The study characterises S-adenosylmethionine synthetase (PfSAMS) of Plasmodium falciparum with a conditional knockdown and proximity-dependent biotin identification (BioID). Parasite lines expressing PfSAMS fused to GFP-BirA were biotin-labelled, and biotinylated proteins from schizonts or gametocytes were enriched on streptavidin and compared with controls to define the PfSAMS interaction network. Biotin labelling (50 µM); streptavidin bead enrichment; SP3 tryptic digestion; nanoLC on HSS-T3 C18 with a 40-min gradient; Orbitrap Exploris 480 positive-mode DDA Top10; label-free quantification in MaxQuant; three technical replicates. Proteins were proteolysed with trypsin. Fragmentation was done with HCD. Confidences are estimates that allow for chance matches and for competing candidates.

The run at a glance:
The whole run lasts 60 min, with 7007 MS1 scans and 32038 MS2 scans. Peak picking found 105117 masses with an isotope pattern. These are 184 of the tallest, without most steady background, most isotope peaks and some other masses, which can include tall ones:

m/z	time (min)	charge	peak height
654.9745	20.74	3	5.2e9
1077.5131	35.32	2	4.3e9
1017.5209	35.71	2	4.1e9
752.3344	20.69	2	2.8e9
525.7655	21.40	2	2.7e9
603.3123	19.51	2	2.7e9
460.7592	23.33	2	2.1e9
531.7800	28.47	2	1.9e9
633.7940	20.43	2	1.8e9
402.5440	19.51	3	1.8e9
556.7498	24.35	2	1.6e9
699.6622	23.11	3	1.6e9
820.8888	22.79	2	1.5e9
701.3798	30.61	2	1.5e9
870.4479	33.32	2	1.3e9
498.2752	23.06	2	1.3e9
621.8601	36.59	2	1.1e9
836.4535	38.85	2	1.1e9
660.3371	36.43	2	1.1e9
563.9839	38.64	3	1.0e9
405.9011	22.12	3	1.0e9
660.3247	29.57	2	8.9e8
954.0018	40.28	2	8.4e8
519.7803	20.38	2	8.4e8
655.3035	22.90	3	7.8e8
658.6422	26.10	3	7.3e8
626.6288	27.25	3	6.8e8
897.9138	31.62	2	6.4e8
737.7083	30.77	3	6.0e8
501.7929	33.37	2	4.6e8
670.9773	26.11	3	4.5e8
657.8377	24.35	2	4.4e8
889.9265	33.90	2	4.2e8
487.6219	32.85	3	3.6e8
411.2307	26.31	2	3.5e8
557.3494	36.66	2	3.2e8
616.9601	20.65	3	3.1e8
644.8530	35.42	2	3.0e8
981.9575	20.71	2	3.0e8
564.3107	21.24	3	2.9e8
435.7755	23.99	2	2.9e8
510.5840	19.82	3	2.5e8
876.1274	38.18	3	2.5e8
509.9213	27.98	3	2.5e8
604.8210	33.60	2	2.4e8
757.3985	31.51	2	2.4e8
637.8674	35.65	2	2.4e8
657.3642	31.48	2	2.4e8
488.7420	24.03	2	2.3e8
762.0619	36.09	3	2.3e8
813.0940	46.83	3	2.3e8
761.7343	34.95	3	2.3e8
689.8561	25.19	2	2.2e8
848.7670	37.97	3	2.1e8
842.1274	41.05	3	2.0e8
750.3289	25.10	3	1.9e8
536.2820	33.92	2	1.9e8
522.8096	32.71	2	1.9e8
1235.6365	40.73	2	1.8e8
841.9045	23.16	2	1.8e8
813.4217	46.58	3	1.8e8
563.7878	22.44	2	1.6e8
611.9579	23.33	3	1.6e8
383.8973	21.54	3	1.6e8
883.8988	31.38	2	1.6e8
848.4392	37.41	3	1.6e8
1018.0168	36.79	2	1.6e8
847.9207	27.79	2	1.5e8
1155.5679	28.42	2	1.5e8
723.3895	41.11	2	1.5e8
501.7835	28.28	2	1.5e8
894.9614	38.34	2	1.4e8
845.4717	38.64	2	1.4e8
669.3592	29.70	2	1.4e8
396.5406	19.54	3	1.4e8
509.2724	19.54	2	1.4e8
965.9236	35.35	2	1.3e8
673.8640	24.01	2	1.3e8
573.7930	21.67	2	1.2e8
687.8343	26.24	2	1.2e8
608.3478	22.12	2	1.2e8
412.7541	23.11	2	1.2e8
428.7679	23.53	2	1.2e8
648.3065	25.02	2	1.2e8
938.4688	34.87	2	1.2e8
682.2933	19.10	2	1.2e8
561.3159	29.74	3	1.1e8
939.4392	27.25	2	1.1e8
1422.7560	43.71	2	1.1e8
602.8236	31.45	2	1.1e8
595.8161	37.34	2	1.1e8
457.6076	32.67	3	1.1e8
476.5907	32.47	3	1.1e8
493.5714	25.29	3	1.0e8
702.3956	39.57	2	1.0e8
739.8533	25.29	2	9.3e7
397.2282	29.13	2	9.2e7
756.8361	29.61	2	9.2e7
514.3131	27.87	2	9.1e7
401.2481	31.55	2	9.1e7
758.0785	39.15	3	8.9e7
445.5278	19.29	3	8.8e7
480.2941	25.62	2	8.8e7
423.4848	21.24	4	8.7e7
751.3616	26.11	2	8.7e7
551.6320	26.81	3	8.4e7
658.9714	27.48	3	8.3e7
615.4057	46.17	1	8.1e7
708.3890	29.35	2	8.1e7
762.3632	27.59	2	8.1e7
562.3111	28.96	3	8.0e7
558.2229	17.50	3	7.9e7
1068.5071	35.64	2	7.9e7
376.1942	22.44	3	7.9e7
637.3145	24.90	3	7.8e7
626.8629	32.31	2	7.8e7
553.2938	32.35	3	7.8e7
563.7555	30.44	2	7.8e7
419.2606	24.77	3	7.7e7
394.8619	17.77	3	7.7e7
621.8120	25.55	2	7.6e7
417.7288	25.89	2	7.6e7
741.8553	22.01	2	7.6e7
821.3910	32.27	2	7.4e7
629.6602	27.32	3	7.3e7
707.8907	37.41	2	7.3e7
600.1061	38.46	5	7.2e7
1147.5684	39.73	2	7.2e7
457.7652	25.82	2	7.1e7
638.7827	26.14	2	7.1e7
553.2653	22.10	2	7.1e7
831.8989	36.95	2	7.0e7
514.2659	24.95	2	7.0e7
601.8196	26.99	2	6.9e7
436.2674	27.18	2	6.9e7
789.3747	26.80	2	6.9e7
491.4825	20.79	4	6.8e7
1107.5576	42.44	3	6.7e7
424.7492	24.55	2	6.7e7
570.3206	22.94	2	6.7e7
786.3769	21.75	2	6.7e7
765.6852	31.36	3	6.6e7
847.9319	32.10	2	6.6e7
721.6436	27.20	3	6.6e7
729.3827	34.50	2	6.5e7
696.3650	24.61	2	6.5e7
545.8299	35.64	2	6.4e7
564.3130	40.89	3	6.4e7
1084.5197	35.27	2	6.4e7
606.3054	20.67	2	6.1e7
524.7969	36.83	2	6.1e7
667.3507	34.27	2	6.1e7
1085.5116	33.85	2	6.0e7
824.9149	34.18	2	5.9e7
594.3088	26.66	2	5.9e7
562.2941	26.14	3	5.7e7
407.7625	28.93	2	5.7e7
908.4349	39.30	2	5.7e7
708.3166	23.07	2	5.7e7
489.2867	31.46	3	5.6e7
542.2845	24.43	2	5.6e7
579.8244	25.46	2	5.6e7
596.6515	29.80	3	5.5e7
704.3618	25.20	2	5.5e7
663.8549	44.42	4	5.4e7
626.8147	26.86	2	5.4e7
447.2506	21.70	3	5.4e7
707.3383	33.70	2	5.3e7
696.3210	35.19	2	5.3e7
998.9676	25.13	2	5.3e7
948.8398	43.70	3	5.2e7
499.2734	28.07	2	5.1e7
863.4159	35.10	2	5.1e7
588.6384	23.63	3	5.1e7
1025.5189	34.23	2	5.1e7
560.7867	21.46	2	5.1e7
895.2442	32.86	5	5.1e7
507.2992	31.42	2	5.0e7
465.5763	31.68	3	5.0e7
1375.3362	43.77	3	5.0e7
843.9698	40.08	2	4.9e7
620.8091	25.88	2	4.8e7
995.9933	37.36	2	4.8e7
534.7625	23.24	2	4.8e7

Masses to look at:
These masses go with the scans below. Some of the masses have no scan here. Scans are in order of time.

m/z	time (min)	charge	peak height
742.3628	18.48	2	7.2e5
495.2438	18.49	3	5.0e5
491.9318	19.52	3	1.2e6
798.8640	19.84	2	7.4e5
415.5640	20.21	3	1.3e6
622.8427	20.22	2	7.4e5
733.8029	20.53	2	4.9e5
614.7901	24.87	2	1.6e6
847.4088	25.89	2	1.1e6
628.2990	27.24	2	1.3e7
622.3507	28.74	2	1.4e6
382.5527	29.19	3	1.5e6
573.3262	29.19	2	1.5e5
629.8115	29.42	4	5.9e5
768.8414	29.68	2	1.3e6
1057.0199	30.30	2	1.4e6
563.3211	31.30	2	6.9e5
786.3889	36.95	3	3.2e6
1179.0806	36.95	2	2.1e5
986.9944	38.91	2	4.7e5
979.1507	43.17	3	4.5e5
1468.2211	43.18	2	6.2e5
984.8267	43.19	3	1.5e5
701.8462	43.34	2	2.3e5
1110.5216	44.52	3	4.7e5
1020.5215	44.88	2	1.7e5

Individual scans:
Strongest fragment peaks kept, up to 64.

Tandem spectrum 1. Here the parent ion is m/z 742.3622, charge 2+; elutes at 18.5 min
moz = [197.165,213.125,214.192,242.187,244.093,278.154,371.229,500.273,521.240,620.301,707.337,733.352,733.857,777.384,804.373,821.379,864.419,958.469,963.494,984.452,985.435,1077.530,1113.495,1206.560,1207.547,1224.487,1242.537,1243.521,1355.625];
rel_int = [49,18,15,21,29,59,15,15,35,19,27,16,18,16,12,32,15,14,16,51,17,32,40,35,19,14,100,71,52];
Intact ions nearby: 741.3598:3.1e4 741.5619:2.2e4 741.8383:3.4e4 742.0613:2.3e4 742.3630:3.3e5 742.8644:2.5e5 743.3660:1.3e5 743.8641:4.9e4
Best match: KIEEYNSVNEMK - confident
Peaks accounted for:
* 214.192 = a(2)
* 242.187 = b(2)
* 244.093 = internal-NE
* 278.154 = y(2)
* 371.229 = b(3)
* 500.273 = b(4)
* 521.240 = y(4)
* 620.301 = y(5)
* 707.337 = y(6)
* 733.352 = p-H2O²⁺
* 733.857 = p-NH3²⁺
* 777.384 = b(6)
* 821.379 = y(7)
* 864.419 = b(7)
* 963.494 = b(8)
* 984.452 = y(8)
* 1077.530 = b(9)
* 1113.495 = y(9)
* 1206.560 = b(10)
* 1242.537 = y(10)
* 1355.625 = y(11)

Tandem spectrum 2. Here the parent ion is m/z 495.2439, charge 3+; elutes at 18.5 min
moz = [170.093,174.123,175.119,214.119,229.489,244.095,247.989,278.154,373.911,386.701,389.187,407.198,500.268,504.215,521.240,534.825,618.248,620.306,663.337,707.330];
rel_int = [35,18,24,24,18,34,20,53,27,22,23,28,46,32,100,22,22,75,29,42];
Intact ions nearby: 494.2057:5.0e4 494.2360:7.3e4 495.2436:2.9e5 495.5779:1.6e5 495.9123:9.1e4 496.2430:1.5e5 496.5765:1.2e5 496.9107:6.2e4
Same neutral mass as scan 1, at another charge and at about the same time. Shared peaks include that scan's b(4), y(2), y(4), y(5) and y(6).
Best match: KIEEYNSVNEMK - confident
Peaks accounted for:
* 214.119 = internal-VN
* 244.095 = internal-NE
* 278.154 = y(2)
* 389.187 = b(6)²⁺
* 407.198 = y(3)
* 500.268 = b(4)
* 504.215 = y(4)-NH3
* 521.240 = y(4)
* 620.306 = y(5)
* 663.337 = b(5)
* 707.330 = y(6)

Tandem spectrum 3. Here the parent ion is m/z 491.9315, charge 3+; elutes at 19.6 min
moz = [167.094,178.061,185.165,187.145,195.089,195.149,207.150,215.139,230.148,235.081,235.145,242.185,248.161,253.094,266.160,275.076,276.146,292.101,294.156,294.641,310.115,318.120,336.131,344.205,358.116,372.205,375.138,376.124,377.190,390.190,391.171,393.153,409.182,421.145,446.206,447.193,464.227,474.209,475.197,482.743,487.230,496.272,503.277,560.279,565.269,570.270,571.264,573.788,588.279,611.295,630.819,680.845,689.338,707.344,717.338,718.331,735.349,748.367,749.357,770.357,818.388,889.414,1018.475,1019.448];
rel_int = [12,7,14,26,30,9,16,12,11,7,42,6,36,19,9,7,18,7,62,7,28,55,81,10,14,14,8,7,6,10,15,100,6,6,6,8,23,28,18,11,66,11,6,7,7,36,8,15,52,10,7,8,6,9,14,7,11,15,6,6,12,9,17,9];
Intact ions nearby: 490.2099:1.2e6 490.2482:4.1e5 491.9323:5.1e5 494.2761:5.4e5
Best match: LTLKEEQEINEK - fairly confident
Peaks accounted for:
* 187.145 = a(2)
* 215.139 = b(2)
* 503.277 = y(4)
* 565.269 = y(9)-NH3²⁺
* 573.788 = y(9)²⁺
* 680.845 = y(11)²⁺
* 889.414 = y(7)
* 1018.475 = y(8)

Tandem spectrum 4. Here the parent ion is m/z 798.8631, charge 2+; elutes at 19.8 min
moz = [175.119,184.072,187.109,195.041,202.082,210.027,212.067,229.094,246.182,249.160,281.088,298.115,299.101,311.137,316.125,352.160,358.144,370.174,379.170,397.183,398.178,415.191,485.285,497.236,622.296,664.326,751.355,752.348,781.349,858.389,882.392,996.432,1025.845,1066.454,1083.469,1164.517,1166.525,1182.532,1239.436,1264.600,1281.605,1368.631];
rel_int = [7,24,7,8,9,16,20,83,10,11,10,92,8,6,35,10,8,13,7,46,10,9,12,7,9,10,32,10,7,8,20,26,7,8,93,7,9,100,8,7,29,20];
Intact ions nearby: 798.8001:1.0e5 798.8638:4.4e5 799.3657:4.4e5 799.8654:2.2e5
Best match: NNSVVSNMSSSDEVK - confident
Peaks accounted for:
* 184.072 = internal-NS-H2O
* 187.109 = internal-SV
* 202.082 = internal-NS
* 212.067 = b(2)-NH3
* 229.094 = b(2)
* 246.182 = y(2)
* 298.115 = b(3)-H2O
* 299.101 = b(3)-NH3
* 316.125 = b(3)
* 397.183 = b(4)-H2O
* 415.191 = b(4)
* 497.236 = b(5)-NH3
* 664.326 = y(6)
* 751.355 = y(7)
* 882.392 = y(8)
* 996.432 = y(9)
* 1066.454 = y(10)-NH3
* 1083.469 = y(10)
* 1164.517 = y(11)-H2O
* 1182.532 = y(11)
* 1281.605 = y(12)
* 1368.631 = y(13)

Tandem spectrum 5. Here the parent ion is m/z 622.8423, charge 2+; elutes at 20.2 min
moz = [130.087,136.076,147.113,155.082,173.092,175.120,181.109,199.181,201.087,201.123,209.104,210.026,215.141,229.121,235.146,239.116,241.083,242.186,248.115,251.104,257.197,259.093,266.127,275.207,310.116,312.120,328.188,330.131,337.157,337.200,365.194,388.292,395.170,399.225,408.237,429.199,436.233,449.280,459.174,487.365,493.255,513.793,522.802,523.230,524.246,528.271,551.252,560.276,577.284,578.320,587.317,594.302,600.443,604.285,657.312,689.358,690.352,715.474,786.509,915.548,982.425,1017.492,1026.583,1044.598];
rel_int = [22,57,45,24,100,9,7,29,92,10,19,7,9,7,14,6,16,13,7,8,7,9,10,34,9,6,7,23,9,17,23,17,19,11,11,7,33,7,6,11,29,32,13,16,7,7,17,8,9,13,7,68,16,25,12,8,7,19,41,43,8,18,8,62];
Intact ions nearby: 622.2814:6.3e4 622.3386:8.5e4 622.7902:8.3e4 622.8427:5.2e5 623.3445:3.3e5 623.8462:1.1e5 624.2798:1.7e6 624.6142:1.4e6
Best match: AEEEADLVIKK - confident
Peaks accounted for:
* 130.087 = y(1)-NH3
* 147.113 = y(1)
* 173.092 = a(2)
* 201.087 = b(2)
* 201.123 = internal-DL-CO
* 229.121 = internal-DL
* 241.083 = internal-EE-H2O
* 242.186 = internal-IK
* 257.197 = y(2)-H2O
* 259.093 = internal-EE
* 275.207 = y(2)
* 312.120 = b(3)-H2O
* 328.188 = internal-DLV
* 330.131 = b(3)
* 388.292 = y(3)
* 399.225 = internal-ADLV
* 429.199 = internal-EADL
* 449.280 = y(8)-H2O²⁺
* 459.174 = b(4)
* 487.365 = y(4)
* 513.793 = y(9)-H2O²⁺
* 522.802 = y(9)²⁺
* 578.320 = y(10)-H2O²⁺
* 587.317 = y(10)²⁺
* 600.443 = y(5)
* 715.474 = y(6)
* 786.509 = y(7)
* 915.548 = y(8)
* 1026.583 = y(9)-H2O
* 1044.598 = y(9)

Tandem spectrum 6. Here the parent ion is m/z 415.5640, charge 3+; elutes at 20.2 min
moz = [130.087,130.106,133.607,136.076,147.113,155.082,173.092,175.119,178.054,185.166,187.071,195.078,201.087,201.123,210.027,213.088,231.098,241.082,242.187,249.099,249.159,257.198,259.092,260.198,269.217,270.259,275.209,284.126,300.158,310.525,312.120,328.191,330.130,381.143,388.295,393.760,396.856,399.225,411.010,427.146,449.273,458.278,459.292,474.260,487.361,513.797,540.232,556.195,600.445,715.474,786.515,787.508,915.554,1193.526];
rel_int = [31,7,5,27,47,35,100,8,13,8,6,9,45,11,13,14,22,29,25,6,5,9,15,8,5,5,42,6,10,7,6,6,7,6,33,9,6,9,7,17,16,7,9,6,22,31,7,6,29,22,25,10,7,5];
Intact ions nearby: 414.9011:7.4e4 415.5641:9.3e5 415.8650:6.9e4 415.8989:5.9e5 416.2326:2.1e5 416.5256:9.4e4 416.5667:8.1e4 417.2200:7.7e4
Same neutral mass as scan 5, at another charge and at about the same time. Shared peaks include that scan's y(1), y(2), y(3), y(4), y(5), y(6), y(7) and y(8).
Best match: AEEEADLVIKK - confident
Peaks accounted for:
* 130.087 = y(1)-NH3
* 147.113 = y(1)
* 173.092 = a(2)
* 187.071 = internal-AD
* 201.087 = b(2)
* 231.098 = internal-EE-CO
* 241.082 = internal-EE-H2O
* 242.187 = internal-IK
* 257.198 = y(2)-H2O
* 259.092 = internal-EE
* 275.209 = y(2)
* 300.158 = internal-ADL
* 312.120 = b(3)-H2O
* 330.130 = b(3)
* 388.295 = y(3)
* 393.760 = y(7)²⁺
* 399.225 = internal-ADLV
* 449.273 = y(8)-H2O²⁺
* 458.278 = y(8)²⁺
* 487.361 = y(4)
* 513.797 = y(9)-H2O²⁺
* 600.445 = y(5)
* 715.474 = y(6)
* 786.515 = y(7)
* 915.554 = y(8)

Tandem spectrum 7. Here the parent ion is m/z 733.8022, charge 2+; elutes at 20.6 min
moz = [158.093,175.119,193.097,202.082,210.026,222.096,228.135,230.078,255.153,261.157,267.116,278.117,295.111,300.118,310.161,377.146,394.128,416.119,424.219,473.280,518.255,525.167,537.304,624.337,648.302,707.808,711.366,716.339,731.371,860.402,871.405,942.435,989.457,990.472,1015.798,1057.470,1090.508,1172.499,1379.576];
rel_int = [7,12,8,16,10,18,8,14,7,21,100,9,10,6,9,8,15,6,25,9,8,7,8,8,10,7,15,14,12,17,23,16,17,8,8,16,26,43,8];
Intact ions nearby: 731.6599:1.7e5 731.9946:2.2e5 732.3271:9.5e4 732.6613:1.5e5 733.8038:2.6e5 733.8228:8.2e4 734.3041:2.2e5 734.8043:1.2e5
Best match: MYDDAC[Carbamidomethyl]SSIYNK - confident
Peaks accounted for:
* 261.157 = y(2)
* 267.116 = a(2)
* 295.111 = b(2)
* 394.128 = internal-YDD
* 424.219 = y(3)
* 525.167 = b(4)
* 537.304 = y(4)
* 624.337 = y(5)
* 711.366 = y(6)
* 871.405 = y(7)
* 942.435 = y(8)
* 1057.470 = y(9)
* 1172.499 = y(10)

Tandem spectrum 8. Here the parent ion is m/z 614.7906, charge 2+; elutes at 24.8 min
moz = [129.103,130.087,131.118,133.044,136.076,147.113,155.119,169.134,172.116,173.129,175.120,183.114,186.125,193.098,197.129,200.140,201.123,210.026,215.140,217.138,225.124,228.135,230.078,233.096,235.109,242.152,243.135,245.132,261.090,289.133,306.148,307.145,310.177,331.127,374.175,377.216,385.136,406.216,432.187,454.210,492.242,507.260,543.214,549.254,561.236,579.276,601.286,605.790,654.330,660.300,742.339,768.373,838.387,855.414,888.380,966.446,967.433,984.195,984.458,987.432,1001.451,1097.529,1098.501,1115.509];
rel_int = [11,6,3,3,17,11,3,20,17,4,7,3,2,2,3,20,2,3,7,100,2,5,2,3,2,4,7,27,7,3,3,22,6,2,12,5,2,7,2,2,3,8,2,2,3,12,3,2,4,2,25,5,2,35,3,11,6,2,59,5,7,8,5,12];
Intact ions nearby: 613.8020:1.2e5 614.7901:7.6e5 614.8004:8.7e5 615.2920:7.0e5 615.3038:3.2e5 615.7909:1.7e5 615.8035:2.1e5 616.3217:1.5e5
Best match: MLESNFTVC[Carbamidomethyl]K - confident
Peaks accounted for:
* 129.103 = y(1)-H2O
* 130.087 = y(1)-NH3
* 133.044 = immonium C(cam)
* 147.113 = y(1)
* 173.129 = internal-TV-CO
* 183.114 = internal-TV-H2O
* 201.123 = internal-TV
* 215.140 = internal-LE-CO
* 217.138 = a(2)
* 225.124 = internal-LE-H2O
* 243.135 = internal-LE
* 245.132 = b(2)
* 289.133 = y(2)-H2O
* 307.145 = y(2)
* 331.127 = internal-ESN
* 374.175 = b(3)
* 406.216 = y(3)
* 507.260 = y(4)
* 605.790 = p-H2O²⁺
* 654.330 = y(5)
* 768.373 = y(6)
* 838.387 = y(7)-NH3
* 855.414 = y(7)
* 966.446 = y(8)-H2O
* 984.458 = y(8)
* 1097.529 = y(9)
Likely co-fragmented peptide: IMELYSDTTR/2 at m/z 614.80, with y(1) 175.120, y(3) 377.216, y(4) 492.242, y(5) 579.276, y(6) 742.339, y(9) 1115.509

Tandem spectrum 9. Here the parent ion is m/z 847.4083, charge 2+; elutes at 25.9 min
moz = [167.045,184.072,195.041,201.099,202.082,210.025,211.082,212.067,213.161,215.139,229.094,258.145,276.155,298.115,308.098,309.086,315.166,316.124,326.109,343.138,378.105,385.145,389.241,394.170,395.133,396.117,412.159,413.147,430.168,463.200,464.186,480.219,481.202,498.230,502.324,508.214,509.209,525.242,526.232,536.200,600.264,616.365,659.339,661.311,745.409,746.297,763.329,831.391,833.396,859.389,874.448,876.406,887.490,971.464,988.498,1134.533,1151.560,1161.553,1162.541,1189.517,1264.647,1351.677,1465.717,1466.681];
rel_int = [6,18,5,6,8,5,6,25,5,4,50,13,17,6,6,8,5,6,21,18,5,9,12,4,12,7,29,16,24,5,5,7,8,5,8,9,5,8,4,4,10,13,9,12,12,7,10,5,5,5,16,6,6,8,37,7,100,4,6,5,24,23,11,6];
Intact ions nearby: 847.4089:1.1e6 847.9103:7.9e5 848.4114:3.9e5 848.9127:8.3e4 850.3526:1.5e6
Best match: NNNSIYNEENLIEK - confident
Peaks accounted for:
* 184.072 = internal-NS-H2O
* 201.099 = a(2)
* 202.082 = internal-NS
* 211.082 = b(2)-H2O
* 212.067 = b(2)-NH3
* 229.094 = b(2)
* 258.145 = y(2)-H2O
* 276.155 = y(2)
* 298.115 = internal-NNS-H2O
* 315.166 = internal-NSI
* 316.124 = internal-NNS
* 326.109 = b(3)-NH3
* 343.138 = b(3)
* 389.241 = y(3)
* 412.159 = b(4)-H2O
* 413.147 = b(4)-NH3
* 430.168 = b(4)
* 502.324 = y(4)
* 525.242 = b(5)-H2O
* 526.232 = b(5)-NH3
* 536.200 = internal-YNEE
* 616.365 = y(5)
* 745.409 = y(6)
* 874.448 = y(7)
* 971.464 = y(8)-NH3
* 988.498 = y(8)
* 1134.533 = y(9)-NH3
* 1151.560 = y(9)
* 1264.647 = y(10)
* 1351.677 = y(11)
* 1465.717 = y(12)

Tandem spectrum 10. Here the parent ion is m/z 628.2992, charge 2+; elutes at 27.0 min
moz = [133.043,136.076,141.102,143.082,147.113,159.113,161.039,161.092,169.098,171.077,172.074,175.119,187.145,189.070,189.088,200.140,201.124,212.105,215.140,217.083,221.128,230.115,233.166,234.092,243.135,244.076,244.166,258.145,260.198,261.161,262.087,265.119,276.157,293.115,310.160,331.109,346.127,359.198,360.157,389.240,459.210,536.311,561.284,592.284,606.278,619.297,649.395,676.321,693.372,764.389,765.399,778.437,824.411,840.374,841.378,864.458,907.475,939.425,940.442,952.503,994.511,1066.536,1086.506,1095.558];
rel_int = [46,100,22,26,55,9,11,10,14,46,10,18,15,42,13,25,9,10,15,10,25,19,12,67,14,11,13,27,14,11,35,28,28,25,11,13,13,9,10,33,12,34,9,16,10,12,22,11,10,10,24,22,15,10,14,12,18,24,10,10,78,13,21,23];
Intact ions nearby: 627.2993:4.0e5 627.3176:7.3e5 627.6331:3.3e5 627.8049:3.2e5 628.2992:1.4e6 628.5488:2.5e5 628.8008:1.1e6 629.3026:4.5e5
Best match: C[Carbamidomethyl]TSEELFLEK - confident
Peaks accounted for:
* 133.043 = a(1)
* 147.113 = y(1)
* 234.092 = a(2)
* 244.076 = b(2)-H2O
* 258.145 = y(2)-H2O
* 262.087 = b(2)
* 276.157 = y(2)
* 331.109 = b(3)-H2O
* 346.127 = internal-SEE
* 389.240 = y(3)
* 459.210 = internal-SEEL
* 536.311 = y(4)
* 619.297 = p-H2O²⁺
* 649.395 = y(5)
* 778.437 = y(6)
* 907.475 = y(7)
* 994.511 = y(8)
* 1095.558 = y(9)

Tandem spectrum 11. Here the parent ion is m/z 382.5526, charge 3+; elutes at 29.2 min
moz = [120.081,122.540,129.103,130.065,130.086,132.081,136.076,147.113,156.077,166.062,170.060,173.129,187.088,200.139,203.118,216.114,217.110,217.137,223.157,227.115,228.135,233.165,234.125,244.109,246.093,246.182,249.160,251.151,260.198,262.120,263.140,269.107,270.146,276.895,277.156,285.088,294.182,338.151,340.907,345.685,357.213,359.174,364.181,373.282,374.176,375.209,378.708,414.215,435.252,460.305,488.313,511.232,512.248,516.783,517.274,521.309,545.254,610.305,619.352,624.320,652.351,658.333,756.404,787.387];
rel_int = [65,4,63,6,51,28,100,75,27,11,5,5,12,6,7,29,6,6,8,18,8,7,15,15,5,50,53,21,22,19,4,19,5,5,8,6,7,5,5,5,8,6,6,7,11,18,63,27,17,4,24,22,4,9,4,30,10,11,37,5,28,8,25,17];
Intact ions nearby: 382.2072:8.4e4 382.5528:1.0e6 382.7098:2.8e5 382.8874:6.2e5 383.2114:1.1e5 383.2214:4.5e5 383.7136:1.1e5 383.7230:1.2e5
Best match: IYLHMIEVK - confident
Peaks accounted for:
* 129.103 = y(1)-H2O
* 130.086 = y(1)-NH3
* 136.076 = immonium Y
* 147.113 = y(1)
* 223.157 = internal-LH-CO
* 246.182 = y(2)
* 249.160 = a(2)
* 251.151 = internal-LH
* 269.107 = internal-HM
* 277.156 = b(2)
* 357.213 = y(3)-H2O
* 374.176 = internal-MIE
* 378.708 = y(6)²⁺
* 414.215 = internal-YLH
* 435.252 = y(7)²⁺
* 488.313 = y(4)
* 511.232 = internal-HMIE
* 516.783 = y(8)²⁺
* 545.254 = internal-YLHM
* 619.352 = y(5)
* 658.333 = b(5)
* 756.404 = y(6)

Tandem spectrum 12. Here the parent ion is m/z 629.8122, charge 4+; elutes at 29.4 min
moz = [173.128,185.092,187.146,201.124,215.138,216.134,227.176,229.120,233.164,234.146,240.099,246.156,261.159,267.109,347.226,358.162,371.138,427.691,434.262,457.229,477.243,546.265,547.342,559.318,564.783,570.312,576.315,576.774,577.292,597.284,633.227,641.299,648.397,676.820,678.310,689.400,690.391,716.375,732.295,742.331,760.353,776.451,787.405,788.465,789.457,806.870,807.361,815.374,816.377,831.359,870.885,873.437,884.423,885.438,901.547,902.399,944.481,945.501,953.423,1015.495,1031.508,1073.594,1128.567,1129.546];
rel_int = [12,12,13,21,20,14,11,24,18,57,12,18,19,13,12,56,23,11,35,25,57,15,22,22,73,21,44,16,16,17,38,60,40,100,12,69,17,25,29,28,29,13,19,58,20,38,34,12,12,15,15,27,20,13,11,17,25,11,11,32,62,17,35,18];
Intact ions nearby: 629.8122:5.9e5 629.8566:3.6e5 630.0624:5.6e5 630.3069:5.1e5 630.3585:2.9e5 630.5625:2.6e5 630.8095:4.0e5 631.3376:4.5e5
Best match: MRDDDVVAIHEAMEQQTISISK - confident
Peaks accounted for:
* 216.134 = y(2)-H2O
* 234.146 = y(2)
* 347.226 = y(3)
* 434.262 = y(4)
* 547.342 = y(5)
* 576.774 = b(10)²⁺
* 633.227 = b(5)
* 641.299 = b(11)²⁺
* 648.397 = y(6)
* 676.820 = b(12)²⁺
* 732.295 = b(6)
* 742.331 = b(13)²⁺
* 776.451 = y(7)
* 806.870 = b(14)²⁺
* 831.359 = b(7)
* 870.885 = b(15)²⁺
* 902.399 = b(8)
* 1015.495 = b(9)
Likely co-fragmented peptide: IDEIVLVGGSTR/2 at m/z 629.86, with b(2) 229.120, b(3) 358.162, y(5) 477.243, b(5) 570.312, y(8) 788.465, y(9) 901.547

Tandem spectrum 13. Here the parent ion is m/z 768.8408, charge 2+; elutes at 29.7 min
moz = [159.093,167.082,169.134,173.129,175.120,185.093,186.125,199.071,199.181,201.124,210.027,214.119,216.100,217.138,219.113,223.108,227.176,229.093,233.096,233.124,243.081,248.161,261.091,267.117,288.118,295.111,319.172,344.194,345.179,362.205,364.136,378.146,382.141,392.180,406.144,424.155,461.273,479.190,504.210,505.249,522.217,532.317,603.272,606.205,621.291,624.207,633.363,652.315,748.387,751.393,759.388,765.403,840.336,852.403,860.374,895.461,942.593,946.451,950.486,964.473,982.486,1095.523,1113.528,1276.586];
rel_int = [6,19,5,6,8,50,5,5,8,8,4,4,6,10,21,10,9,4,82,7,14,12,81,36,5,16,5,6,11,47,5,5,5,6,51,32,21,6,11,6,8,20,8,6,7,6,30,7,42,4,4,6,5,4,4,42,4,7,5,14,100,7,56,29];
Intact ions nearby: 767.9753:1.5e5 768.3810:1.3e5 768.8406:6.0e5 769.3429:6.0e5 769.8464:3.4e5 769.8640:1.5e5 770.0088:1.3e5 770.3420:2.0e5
Best match: EMYMSFDTAVNTK - confident
Peaks accounted for:
* 186.125 = internal-VN-CO
* 214.119 = internal-VN
* 216.100 = internal-NT
* 233.096 = a(2)
* 243.081 = b(2)-H2O
* 248.161 = y(2)
* 261.091 = b(2)
* 267.117 = internal-MY-CO
* 288.118 = internal-DTA
* 295.111 = internal-MY
* 344.194 = y(3)-H2O
* 345.179 = y(3)-NH3
* 362.205 = y(3)
* 406.144 = b(3)-H2O
* 424.155 = b(3)
* 461.273 = y(4)
* 532.317 = y(5)
* 633.363 = y(6)
* 748.387 = y(7)
* 895.461 = y(8)
* 964.473 = y(9)-H2O
* 982.486 = y(9)
* 1095.523 = y(10)-H2O
* 1113.528 = y(10)
* 1276.586 = y(11)

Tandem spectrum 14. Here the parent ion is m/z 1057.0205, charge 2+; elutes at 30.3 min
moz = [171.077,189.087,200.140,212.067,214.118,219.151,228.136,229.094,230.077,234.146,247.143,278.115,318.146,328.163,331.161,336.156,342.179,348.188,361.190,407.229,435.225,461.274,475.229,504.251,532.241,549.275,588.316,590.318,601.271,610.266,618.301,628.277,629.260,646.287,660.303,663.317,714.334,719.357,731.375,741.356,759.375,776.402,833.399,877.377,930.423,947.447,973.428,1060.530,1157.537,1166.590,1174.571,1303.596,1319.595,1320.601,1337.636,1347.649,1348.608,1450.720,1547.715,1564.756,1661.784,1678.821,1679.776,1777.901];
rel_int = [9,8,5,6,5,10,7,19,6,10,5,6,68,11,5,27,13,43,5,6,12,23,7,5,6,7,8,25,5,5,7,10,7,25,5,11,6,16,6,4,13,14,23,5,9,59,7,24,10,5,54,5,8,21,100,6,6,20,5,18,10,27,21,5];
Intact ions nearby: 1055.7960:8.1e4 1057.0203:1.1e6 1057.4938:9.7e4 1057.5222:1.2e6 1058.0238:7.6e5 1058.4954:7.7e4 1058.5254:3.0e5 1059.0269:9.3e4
Best match: STFVNNIYNINNEEINSK - confident
Peaks accounted for:
* 171.077 = b(2)-H2O
* 189.087 = b(2)
* 200.140 = internal-NI-CO
* 214.118 = internal-VN
* 219.151 = internal-FV-CO
* 228.136 = internal-NI
* 229.094 = internal-NN
* 234.146 = y(2)
* 247.143 = internal-FV
* 278.115 = internal-YN
* 318.146 = b(3)-H2O
* 328.163 = internal-VNN
* 331.161 = y(3)-NH3
* 336.156 = b(3)
* 342.179 = internal-NNI
* 348.188 = y(3)
* 361.190 = internal-FVN
* 407.229 = a(4)
* 435.225 = b(4)
* 461.274 = y(4)
* 475.229 = internal-FVNN
* 532.241 = b(5)-NH3
* 549.275 = b(5)
* 590.318 = y(5)
* 646.287 = b(6)-NH3
* 663.317 = b(6)
* 719.357 = y(6)
* 759.375 = b(7)-NH3
* 776.402 = b(7)
* 833.399 = y(7)
* 930.423 = y(8)-NH3
* 947.447 = y(8)
* 1060.530 = y(9)
* 1157.537 = y(10)-NH3
* 1166.590 = b(10)
* 1174.571 = y(10)
* 1320.601 = y(11)-NH3
* 1337.636 = y(11)
* 1450.720 = y(12)
* 1564.756 = y(13)
* 1661.784 = y(14)-NH3
* 1678.821 = y(14)

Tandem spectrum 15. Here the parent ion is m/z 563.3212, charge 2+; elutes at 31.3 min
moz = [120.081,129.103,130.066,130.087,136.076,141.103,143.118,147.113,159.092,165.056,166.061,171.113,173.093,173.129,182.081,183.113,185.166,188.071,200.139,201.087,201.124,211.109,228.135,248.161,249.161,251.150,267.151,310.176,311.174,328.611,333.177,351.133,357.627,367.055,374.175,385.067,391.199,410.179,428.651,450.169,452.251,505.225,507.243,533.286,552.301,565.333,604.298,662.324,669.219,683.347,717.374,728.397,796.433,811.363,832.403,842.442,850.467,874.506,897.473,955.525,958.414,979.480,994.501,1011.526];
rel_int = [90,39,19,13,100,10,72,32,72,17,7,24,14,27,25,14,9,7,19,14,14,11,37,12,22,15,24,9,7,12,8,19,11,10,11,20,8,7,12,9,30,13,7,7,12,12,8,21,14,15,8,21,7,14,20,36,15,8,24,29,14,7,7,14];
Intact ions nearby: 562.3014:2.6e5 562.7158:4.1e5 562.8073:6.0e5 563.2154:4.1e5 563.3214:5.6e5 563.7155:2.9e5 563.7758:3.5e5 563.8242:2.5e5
Best match: AVINYIGFTK - confident
Peaks accounted for:
* 120.081 = immonium F
* 129.103 = y(1)-H2O
* 130.087 = y(1)-NH3
* 136.076 = immonium Y
* 143.118 = a(2)
* 147.113 = y(1)
* 171.113 = b(2)
* 248.161 = y(2)
* 391.199 = internal-INY
* 452.251 = y(4)
* 565.333 = y(5)
* 728.397 = y(6)
* 842.442 = y(7)
* 955.525 = y(8)
Likely co-fragmented peptide: FFDLVGDGEK/2 at m/z 563.78, with y(3) 333.177, y(5) 505.225, y(6) 604.298, y(7) 717.374, y(8) 832.403, y(9) 979.480

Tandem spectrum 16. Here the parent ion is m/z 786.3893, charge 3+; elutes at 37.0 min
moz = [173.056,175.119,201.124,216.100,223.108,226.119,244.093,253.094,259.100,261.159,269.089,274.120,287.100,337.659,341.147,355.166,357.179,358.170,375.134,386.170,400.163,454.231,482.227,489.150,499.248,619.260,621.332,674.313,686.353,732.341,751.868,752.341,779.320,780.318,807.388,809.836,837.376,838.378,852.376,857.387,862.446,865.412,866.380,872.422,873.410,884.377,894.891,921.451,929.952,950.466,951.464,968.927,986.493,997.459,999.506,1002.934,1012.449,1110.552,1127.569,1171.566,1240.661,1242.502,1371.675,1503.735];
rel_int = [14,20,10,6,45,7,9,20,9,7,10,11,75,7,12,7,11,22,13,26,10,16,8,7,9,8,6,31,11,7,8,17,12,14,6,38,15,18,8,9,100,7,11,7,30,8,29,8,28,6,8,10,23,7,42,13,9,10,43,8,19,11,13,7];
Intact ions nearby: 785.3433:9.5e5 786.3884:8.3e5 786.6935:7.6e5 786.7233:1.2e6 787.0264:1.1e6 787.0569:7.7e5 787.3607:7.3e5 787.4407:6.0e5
Best match: DGNVLLNEMMIQHPTASMLSR - confident
Peaks accounted for:
* 173.056 = b(2)
* 175.119 = y(1)
* 201.124 = internal-LS
* 216.100 = internal-NE-CO
* 244.093 = internal-NE
* 259.100 = a(3)
* 269.089 = b(3)-H2O
* 287.100 = b(3)
* 357.179 = internal-LNE
* 358.170 = a(4)
* 375.134 = internal-NEM
* 386.170 = b(4)
* 482.227 = b(5)-NH3
* 499.248 = b(5)
* 686.353 = y(12)²⁺
* 751.868 = y(13)²⁺
* 807.388 = y(14)-H2O²⁺
* 862.446 = y(8)
* 873.410 = y(15)²⁺
* 921.451 = y(16)-NH3²⁺
* 929.952 = y(16)²⁺
* 986.493 = y(17)²⁺
* 999.506 = y(9)
* 1110.552 = y(10)-NH3
* 1127.569 = y(10)
* 1240.661 = y(11)
* 1371.675 = y(12)
Likely co-fragmented peptide: DRNDMFPC[Carbamidomethyl]FGYLYPEGTDR/3 at m/z 785.01, with y(6) 674.313, b(6) 779.320, y(7) 837.376, y(8) 950.466

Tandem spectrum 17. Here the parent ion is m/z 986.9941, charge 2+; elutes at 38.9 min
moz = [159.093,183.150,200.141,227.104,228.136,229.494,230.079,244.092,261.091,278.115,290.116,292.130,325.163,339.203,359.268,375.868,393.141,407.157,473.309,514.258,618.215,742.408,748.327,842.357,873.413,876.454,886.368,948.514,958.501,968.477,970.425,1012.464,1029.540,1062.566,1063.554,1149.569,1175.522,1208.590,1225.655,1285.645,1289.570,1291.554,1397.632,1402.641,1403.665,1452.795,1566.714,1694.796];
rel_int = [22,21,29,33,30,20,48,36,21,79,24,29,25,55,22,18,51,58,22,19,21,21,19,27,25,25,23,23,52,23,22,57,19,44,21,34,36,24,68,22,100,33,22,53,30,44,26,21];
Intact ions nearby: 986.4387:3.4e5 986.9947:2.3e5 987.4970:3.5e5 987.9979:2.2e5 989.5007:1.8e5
Best match: NDYQNIYNNTFLNLVK - fairly confident
Peaks accounted for:
* 230.079 = b(2)
* 359.268 = y(3)
* 393.141 = b(3)
* 473.309 = y(4)
* 618.215 = b(5)-NH3
* 748.327 = b(6)
* 1225.655 = y(10)
* 1452.795 = y(12)

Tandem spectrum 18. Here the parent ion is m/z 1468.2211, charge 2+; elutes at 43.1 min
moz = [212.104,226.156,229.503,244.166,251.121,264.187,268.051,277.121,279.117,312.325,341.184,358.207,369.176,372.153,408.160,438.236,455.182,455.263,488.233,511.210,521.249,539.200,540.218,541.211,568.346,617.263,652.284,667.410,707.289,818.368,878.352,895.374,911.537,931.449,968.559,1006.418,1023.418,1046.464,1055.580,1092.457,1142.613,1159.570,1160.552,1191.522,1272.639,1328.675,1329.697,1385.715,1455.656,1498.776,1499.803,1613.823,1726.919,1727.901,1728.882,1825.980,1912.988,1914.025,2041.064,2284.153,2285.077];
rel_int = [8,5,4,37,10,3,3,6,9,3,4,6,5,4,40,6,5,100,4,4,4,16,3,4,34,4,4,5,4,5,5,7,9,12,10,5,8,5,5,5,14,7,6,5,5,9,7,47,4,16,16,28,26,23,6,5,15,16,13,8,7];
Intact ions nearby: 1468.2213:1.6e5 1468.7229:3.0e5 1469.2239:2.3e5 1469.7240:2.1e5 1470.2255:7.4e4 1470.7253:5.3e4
Best match: MFEMINEGASVIDIGGESSGPFVIPNPK - confident
Peaks accounted for:
* 212.104 = internal-PN
* 226.156 = y(2)-H2O
* 244.166 = y(2)
* 251.121 = a(2)
* 277.121 = internal-FE
* 279.117 = b(2)
* 341.184 = y(3)-NH3
* 358.207 = y(3)
* 372.153 = internal-NEGA
* 408.160 = b(3)
* 438.236 = y(4)-NH3
* 455.263 = y(4)
* 539.200 = b(4)
* 568.346 = y(5)
* 652.284 = b(5)
* 667.410 = y(6)
* 878.352 = b(7)-NH3
* 895.374 = b(7)
* 911.537 = y(8)
* 968.559 = y(9)
* 1006.418 = b(9)-NH3
* 1023.418 = b(9)
* 1055.580 = y(10)
* 1092.457 = b(10)-H2O
* 1142.613 = y(11)
* 1191.522 = b(11)-H2O
* 1328.675 = y(13)
* 1385.715 = y(14)
* 1498.776 = y(15)
* 1613.823 = y(16)
* 1726.919 = y(17)
* 1825.980 = y(18)
* 1912.988 = y(19)
* 2041.064 = y(21)
* 2284.153 = y(23)

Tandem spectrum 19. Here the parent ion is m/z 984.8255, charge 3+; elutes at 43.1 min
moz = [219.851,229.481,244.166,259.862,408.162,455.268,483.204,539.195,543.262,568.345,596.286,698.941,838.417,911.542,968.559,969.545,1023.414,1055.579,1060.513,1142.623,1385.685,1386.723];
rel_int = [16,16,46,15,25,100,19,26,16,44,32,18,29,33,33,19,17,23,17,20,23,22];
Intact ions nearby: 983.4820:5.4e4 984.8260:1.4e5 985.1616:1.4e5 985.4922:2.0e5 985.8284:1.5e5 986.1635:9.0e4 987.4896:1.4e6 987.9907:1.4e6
Best match: MFEM[Oxidation]INEGASVIDIGGESSGPFVIPNPK via the M+1 peak - leaning or M[Oxidation]FEMINEGASVIDIGGESSGPFVIPNPK via the M+1 peak - doubtful
Peaks accounted for (first sequence):
* 244.166 = y(2)
* 408.162 = b(3)
* 455.268 = y(4)
* 568.345 = y(5)
* 911.542 = y(8)
* 968.559 = y(9)
* 1055.579 = y(10)
* 1142.623 = y(11)
* 1385.685 = y(14)

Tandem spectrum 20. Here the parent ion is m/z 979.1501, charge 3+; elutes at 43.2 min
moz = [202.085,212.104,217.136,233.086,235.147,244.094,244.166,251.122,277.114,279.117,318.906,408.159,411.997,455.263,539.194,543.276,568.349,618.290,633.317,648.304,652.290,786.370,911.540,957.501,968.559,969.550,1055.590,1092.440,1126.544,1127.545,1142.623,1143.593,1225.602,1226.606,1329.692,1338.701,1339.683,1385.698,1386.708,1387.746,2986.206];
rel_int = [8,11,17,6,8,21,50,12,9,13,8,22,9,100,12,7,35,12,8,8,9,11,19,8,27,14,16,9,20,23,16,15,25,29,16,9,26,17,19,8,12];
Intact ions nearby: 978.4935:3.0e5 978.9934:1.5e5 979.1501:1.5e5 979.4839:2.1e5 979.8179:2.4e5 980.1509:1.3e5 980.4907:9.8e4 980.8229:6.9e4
Same neutral mass as scan 18, at another charge and at about the same time. Shared peaks include that scan's y(2), y(4), y(5), y(8), y(9), y(10), y(11) and y(14).
Best match: MFEMINEGASVIDIGGESSGPFVIPNPK - fairly confident
Peaks accounted for:
* 212.104 = internal-PN
* 244.094 = internal-NE
* 244.166 = y(2)
* 251.122 = a(2)
* 279.117 = b(2)
* 408.159 = b(3)
* 455.263 = y(4)
* 539.194 = b(4)
* 568.349 = y(5)
* 652.290 = b(5)
* 911.540 = y(8)
* 968.559 = y(9)
* 1055.590 = y(10)
* 1092.440 = b(10)-H2O
* 1142.623 = y(11)
* 1385.698 = y(14)
* 1386.708 = y(14) M+1

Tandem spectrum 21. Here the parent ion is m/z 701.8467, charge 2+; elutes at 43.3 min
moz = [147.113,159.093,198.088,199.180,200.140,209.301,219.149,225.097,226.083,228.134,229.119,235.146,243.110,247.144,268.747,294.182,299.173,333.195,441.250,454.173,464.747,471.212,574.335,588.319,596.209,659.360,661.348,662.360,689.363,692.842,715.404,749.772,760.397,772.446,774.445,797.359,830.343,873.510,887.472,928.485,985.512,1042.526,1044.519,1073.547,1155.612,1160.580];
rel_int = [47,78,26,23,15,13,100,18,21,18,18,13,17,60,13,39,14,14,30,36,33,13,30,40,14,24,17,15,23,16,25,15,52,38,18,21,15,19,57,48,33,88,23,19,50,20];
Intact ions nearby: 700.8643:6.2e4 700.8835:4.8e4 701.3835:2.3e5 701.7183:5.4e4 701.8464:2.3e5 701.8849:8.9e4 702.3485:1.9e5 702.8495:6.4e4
Best match: QNSWDLAFFFK - confident
Peaks accounted for:
* 147.113 = y(1)
* 159.093 = immonium W
* 225.097 = b(2)-H2O
* 226.083 = b(2)-NH3
* 243.110 = b(2)
* 294.182 = y(2)
* 441.250 = y(3)
* 588.319 = y(4)
* 659.360 = y(5)
* 692.842 = p-H2O²⁺
* 772.446 = y(6)
* 797.359 = b(7)-H2O
* 887.472 = y(7)
* 1073.547 = y(8)
* 1160.580 = y(9)
Likely co-fragmented peptide: FVLGGPAADAGLTGR/2 at m/z 701.38, with b(2) 247.144, y(6) 574.335, y(7) 689.363, y(8) 760.397, y(10) 928.485, y(11) 985.512, y(12) 1042.526, y(13) 1155.612

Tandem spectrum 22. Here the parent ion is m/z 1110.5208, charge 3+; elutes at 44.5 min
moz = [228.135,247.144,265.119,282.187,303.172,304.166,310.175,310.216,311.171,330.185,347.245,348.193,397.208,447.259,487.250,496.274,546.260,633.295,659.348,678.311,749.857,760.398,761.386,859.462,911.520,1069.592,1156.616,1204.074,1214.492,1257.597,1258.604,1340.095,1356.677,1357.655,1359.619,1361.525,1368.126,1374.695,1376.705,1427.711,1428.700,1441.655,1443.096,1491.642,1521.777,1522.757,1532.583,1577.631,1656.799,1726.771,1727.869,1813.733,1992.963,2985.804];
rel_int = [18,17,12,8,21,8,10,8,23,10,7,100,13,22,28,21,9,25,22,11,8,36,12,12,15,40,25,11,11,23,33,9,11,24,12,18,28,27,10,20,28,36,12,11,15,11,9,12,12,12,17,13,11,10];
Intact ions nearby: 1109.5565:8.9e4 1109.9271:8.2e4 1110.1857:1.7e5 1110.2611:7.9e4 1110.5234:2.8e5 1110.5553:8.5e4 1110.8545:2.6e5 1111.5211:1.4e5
Best match: SLFVFGGTDNSEDHSDVFSMSPLVTYVSYK via the M+1 peak - fairly confident
Peaks accounted for:
* 247.144 = internal-FV
* 265.119 = internal-TY
* 304.166 = internal-VFG
* 310.175 = y(2)
* 330.185 = b(3)-H2O
* 348.193 = b(3)
* 397.208 = y(3)
* 447.259 = b(4)
* 496.274 = y(4)
* 659.348 = y(5)
* 760.398 = y(6)
* 761.386 = y(13)²⁺
* 859.462 = y(7)
* 1069.592 = y(9)
* 1156.616 = y(10)
* 1356.677 = y(12)-H2O
* 1357.655 = y(12)-NH3
* 1359.619 = y(25)-NH3²⁺
* 1368.126 = y(25)²⁺
* 1374.695 = y(12)
* 1441.655 = y(26)²⁺
* 1521.777 = y(13)

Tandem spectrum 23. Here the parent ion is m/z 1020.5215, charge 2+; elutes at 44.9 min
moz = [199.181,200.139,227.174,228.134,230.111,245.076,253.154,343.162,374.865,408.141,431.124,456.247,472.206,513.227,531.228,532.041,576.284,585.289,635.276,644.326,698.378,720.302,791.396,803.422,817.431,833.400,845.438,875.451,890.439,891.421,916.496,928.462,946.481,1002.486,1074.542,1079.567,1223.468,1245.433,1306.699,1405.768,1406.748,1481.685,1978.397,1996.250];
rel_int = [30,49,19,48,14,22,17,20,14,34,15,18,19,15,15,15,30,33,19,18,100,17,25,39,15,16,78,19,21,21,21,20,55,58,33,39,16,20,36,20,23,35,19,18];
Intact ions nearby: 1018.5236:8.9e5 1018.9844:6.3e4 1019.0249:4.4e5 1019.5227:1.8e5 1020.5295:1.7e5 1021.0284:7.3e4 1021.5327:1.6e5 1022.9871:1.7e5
Best match: NLDEYVNLYINILNDSK - confident
Peaks accounted for:
* 200.139 = a(2)
* 228.134 = b(2)
* 343.162 = b(3)
* 408.141 = internal-DEY
* 456.247 = internal-ILND
* 472.206 = b(4)
* 635.276 = b(5)
* 803.422 = y(7)
* 916.496 = y(8)
* 1079.567 = y(9)
* 1306.699 = y(11)
* 1405.768 = y(12)

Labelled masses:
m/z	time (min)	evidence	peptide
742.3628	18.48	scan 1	KIEEYNSVNEMK
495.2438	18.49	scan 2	KIEEYNSVNEMK
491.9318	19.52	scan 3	LTLKEEQEINEK
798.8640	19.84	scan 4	NNSVVSNMSSSDEVK
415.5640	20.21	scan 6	AEEEADLVIKK
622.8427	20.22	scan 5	AEEEADLVIKK
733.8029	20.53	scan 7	MYDDAC[Carbamidomethyl]SSIYNK
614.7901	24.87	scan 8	MLESNFTVC[Carbamidomethyl]K
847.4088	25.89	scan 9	NNNSIYNEENLIEK
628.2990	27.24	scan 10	C[Carbamidomethyl]TSEELFLEK
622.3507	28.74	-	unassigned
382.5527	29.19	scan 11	IYLHMIEVK
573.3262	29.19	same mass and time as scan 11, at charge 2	IYLHMIEVK
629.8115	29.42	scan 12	MRDDDVVAIHEAMEQQTISISK
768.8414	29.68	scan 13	EMYMSFDTAVNTK
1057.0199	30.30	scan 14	STFVNNIYNINNEEINSK
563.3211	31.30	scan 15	AVINYIGFTK
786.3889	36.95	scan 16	DGNVLLNEMMIQHPTASMLSR
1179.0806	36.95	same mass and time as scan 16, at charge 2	DGNVLLNEMMIQHPTASMLSR
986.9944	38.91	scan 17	NDYQNIYNNTFLNLVK
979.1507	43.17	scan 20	MFEMINEGASVIDIGGESSGPFVIPNPK
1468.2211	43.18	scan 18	MFEMINEGASVIDIGGESSGPFVIPNPK
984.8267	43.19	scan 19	MFEM[Oxidation]INEGASVIDIGGESSGPFVIPNPK via the M+1 peak (site uncertain)
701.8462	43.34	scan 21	QNSWDLAFFFK
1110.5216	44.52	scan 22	SLFVFGGTDNSEDHSDVFSMSPLVTYVSYK via the M+1 peak
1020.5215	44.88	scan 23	NLDEYVNLYINILNDSK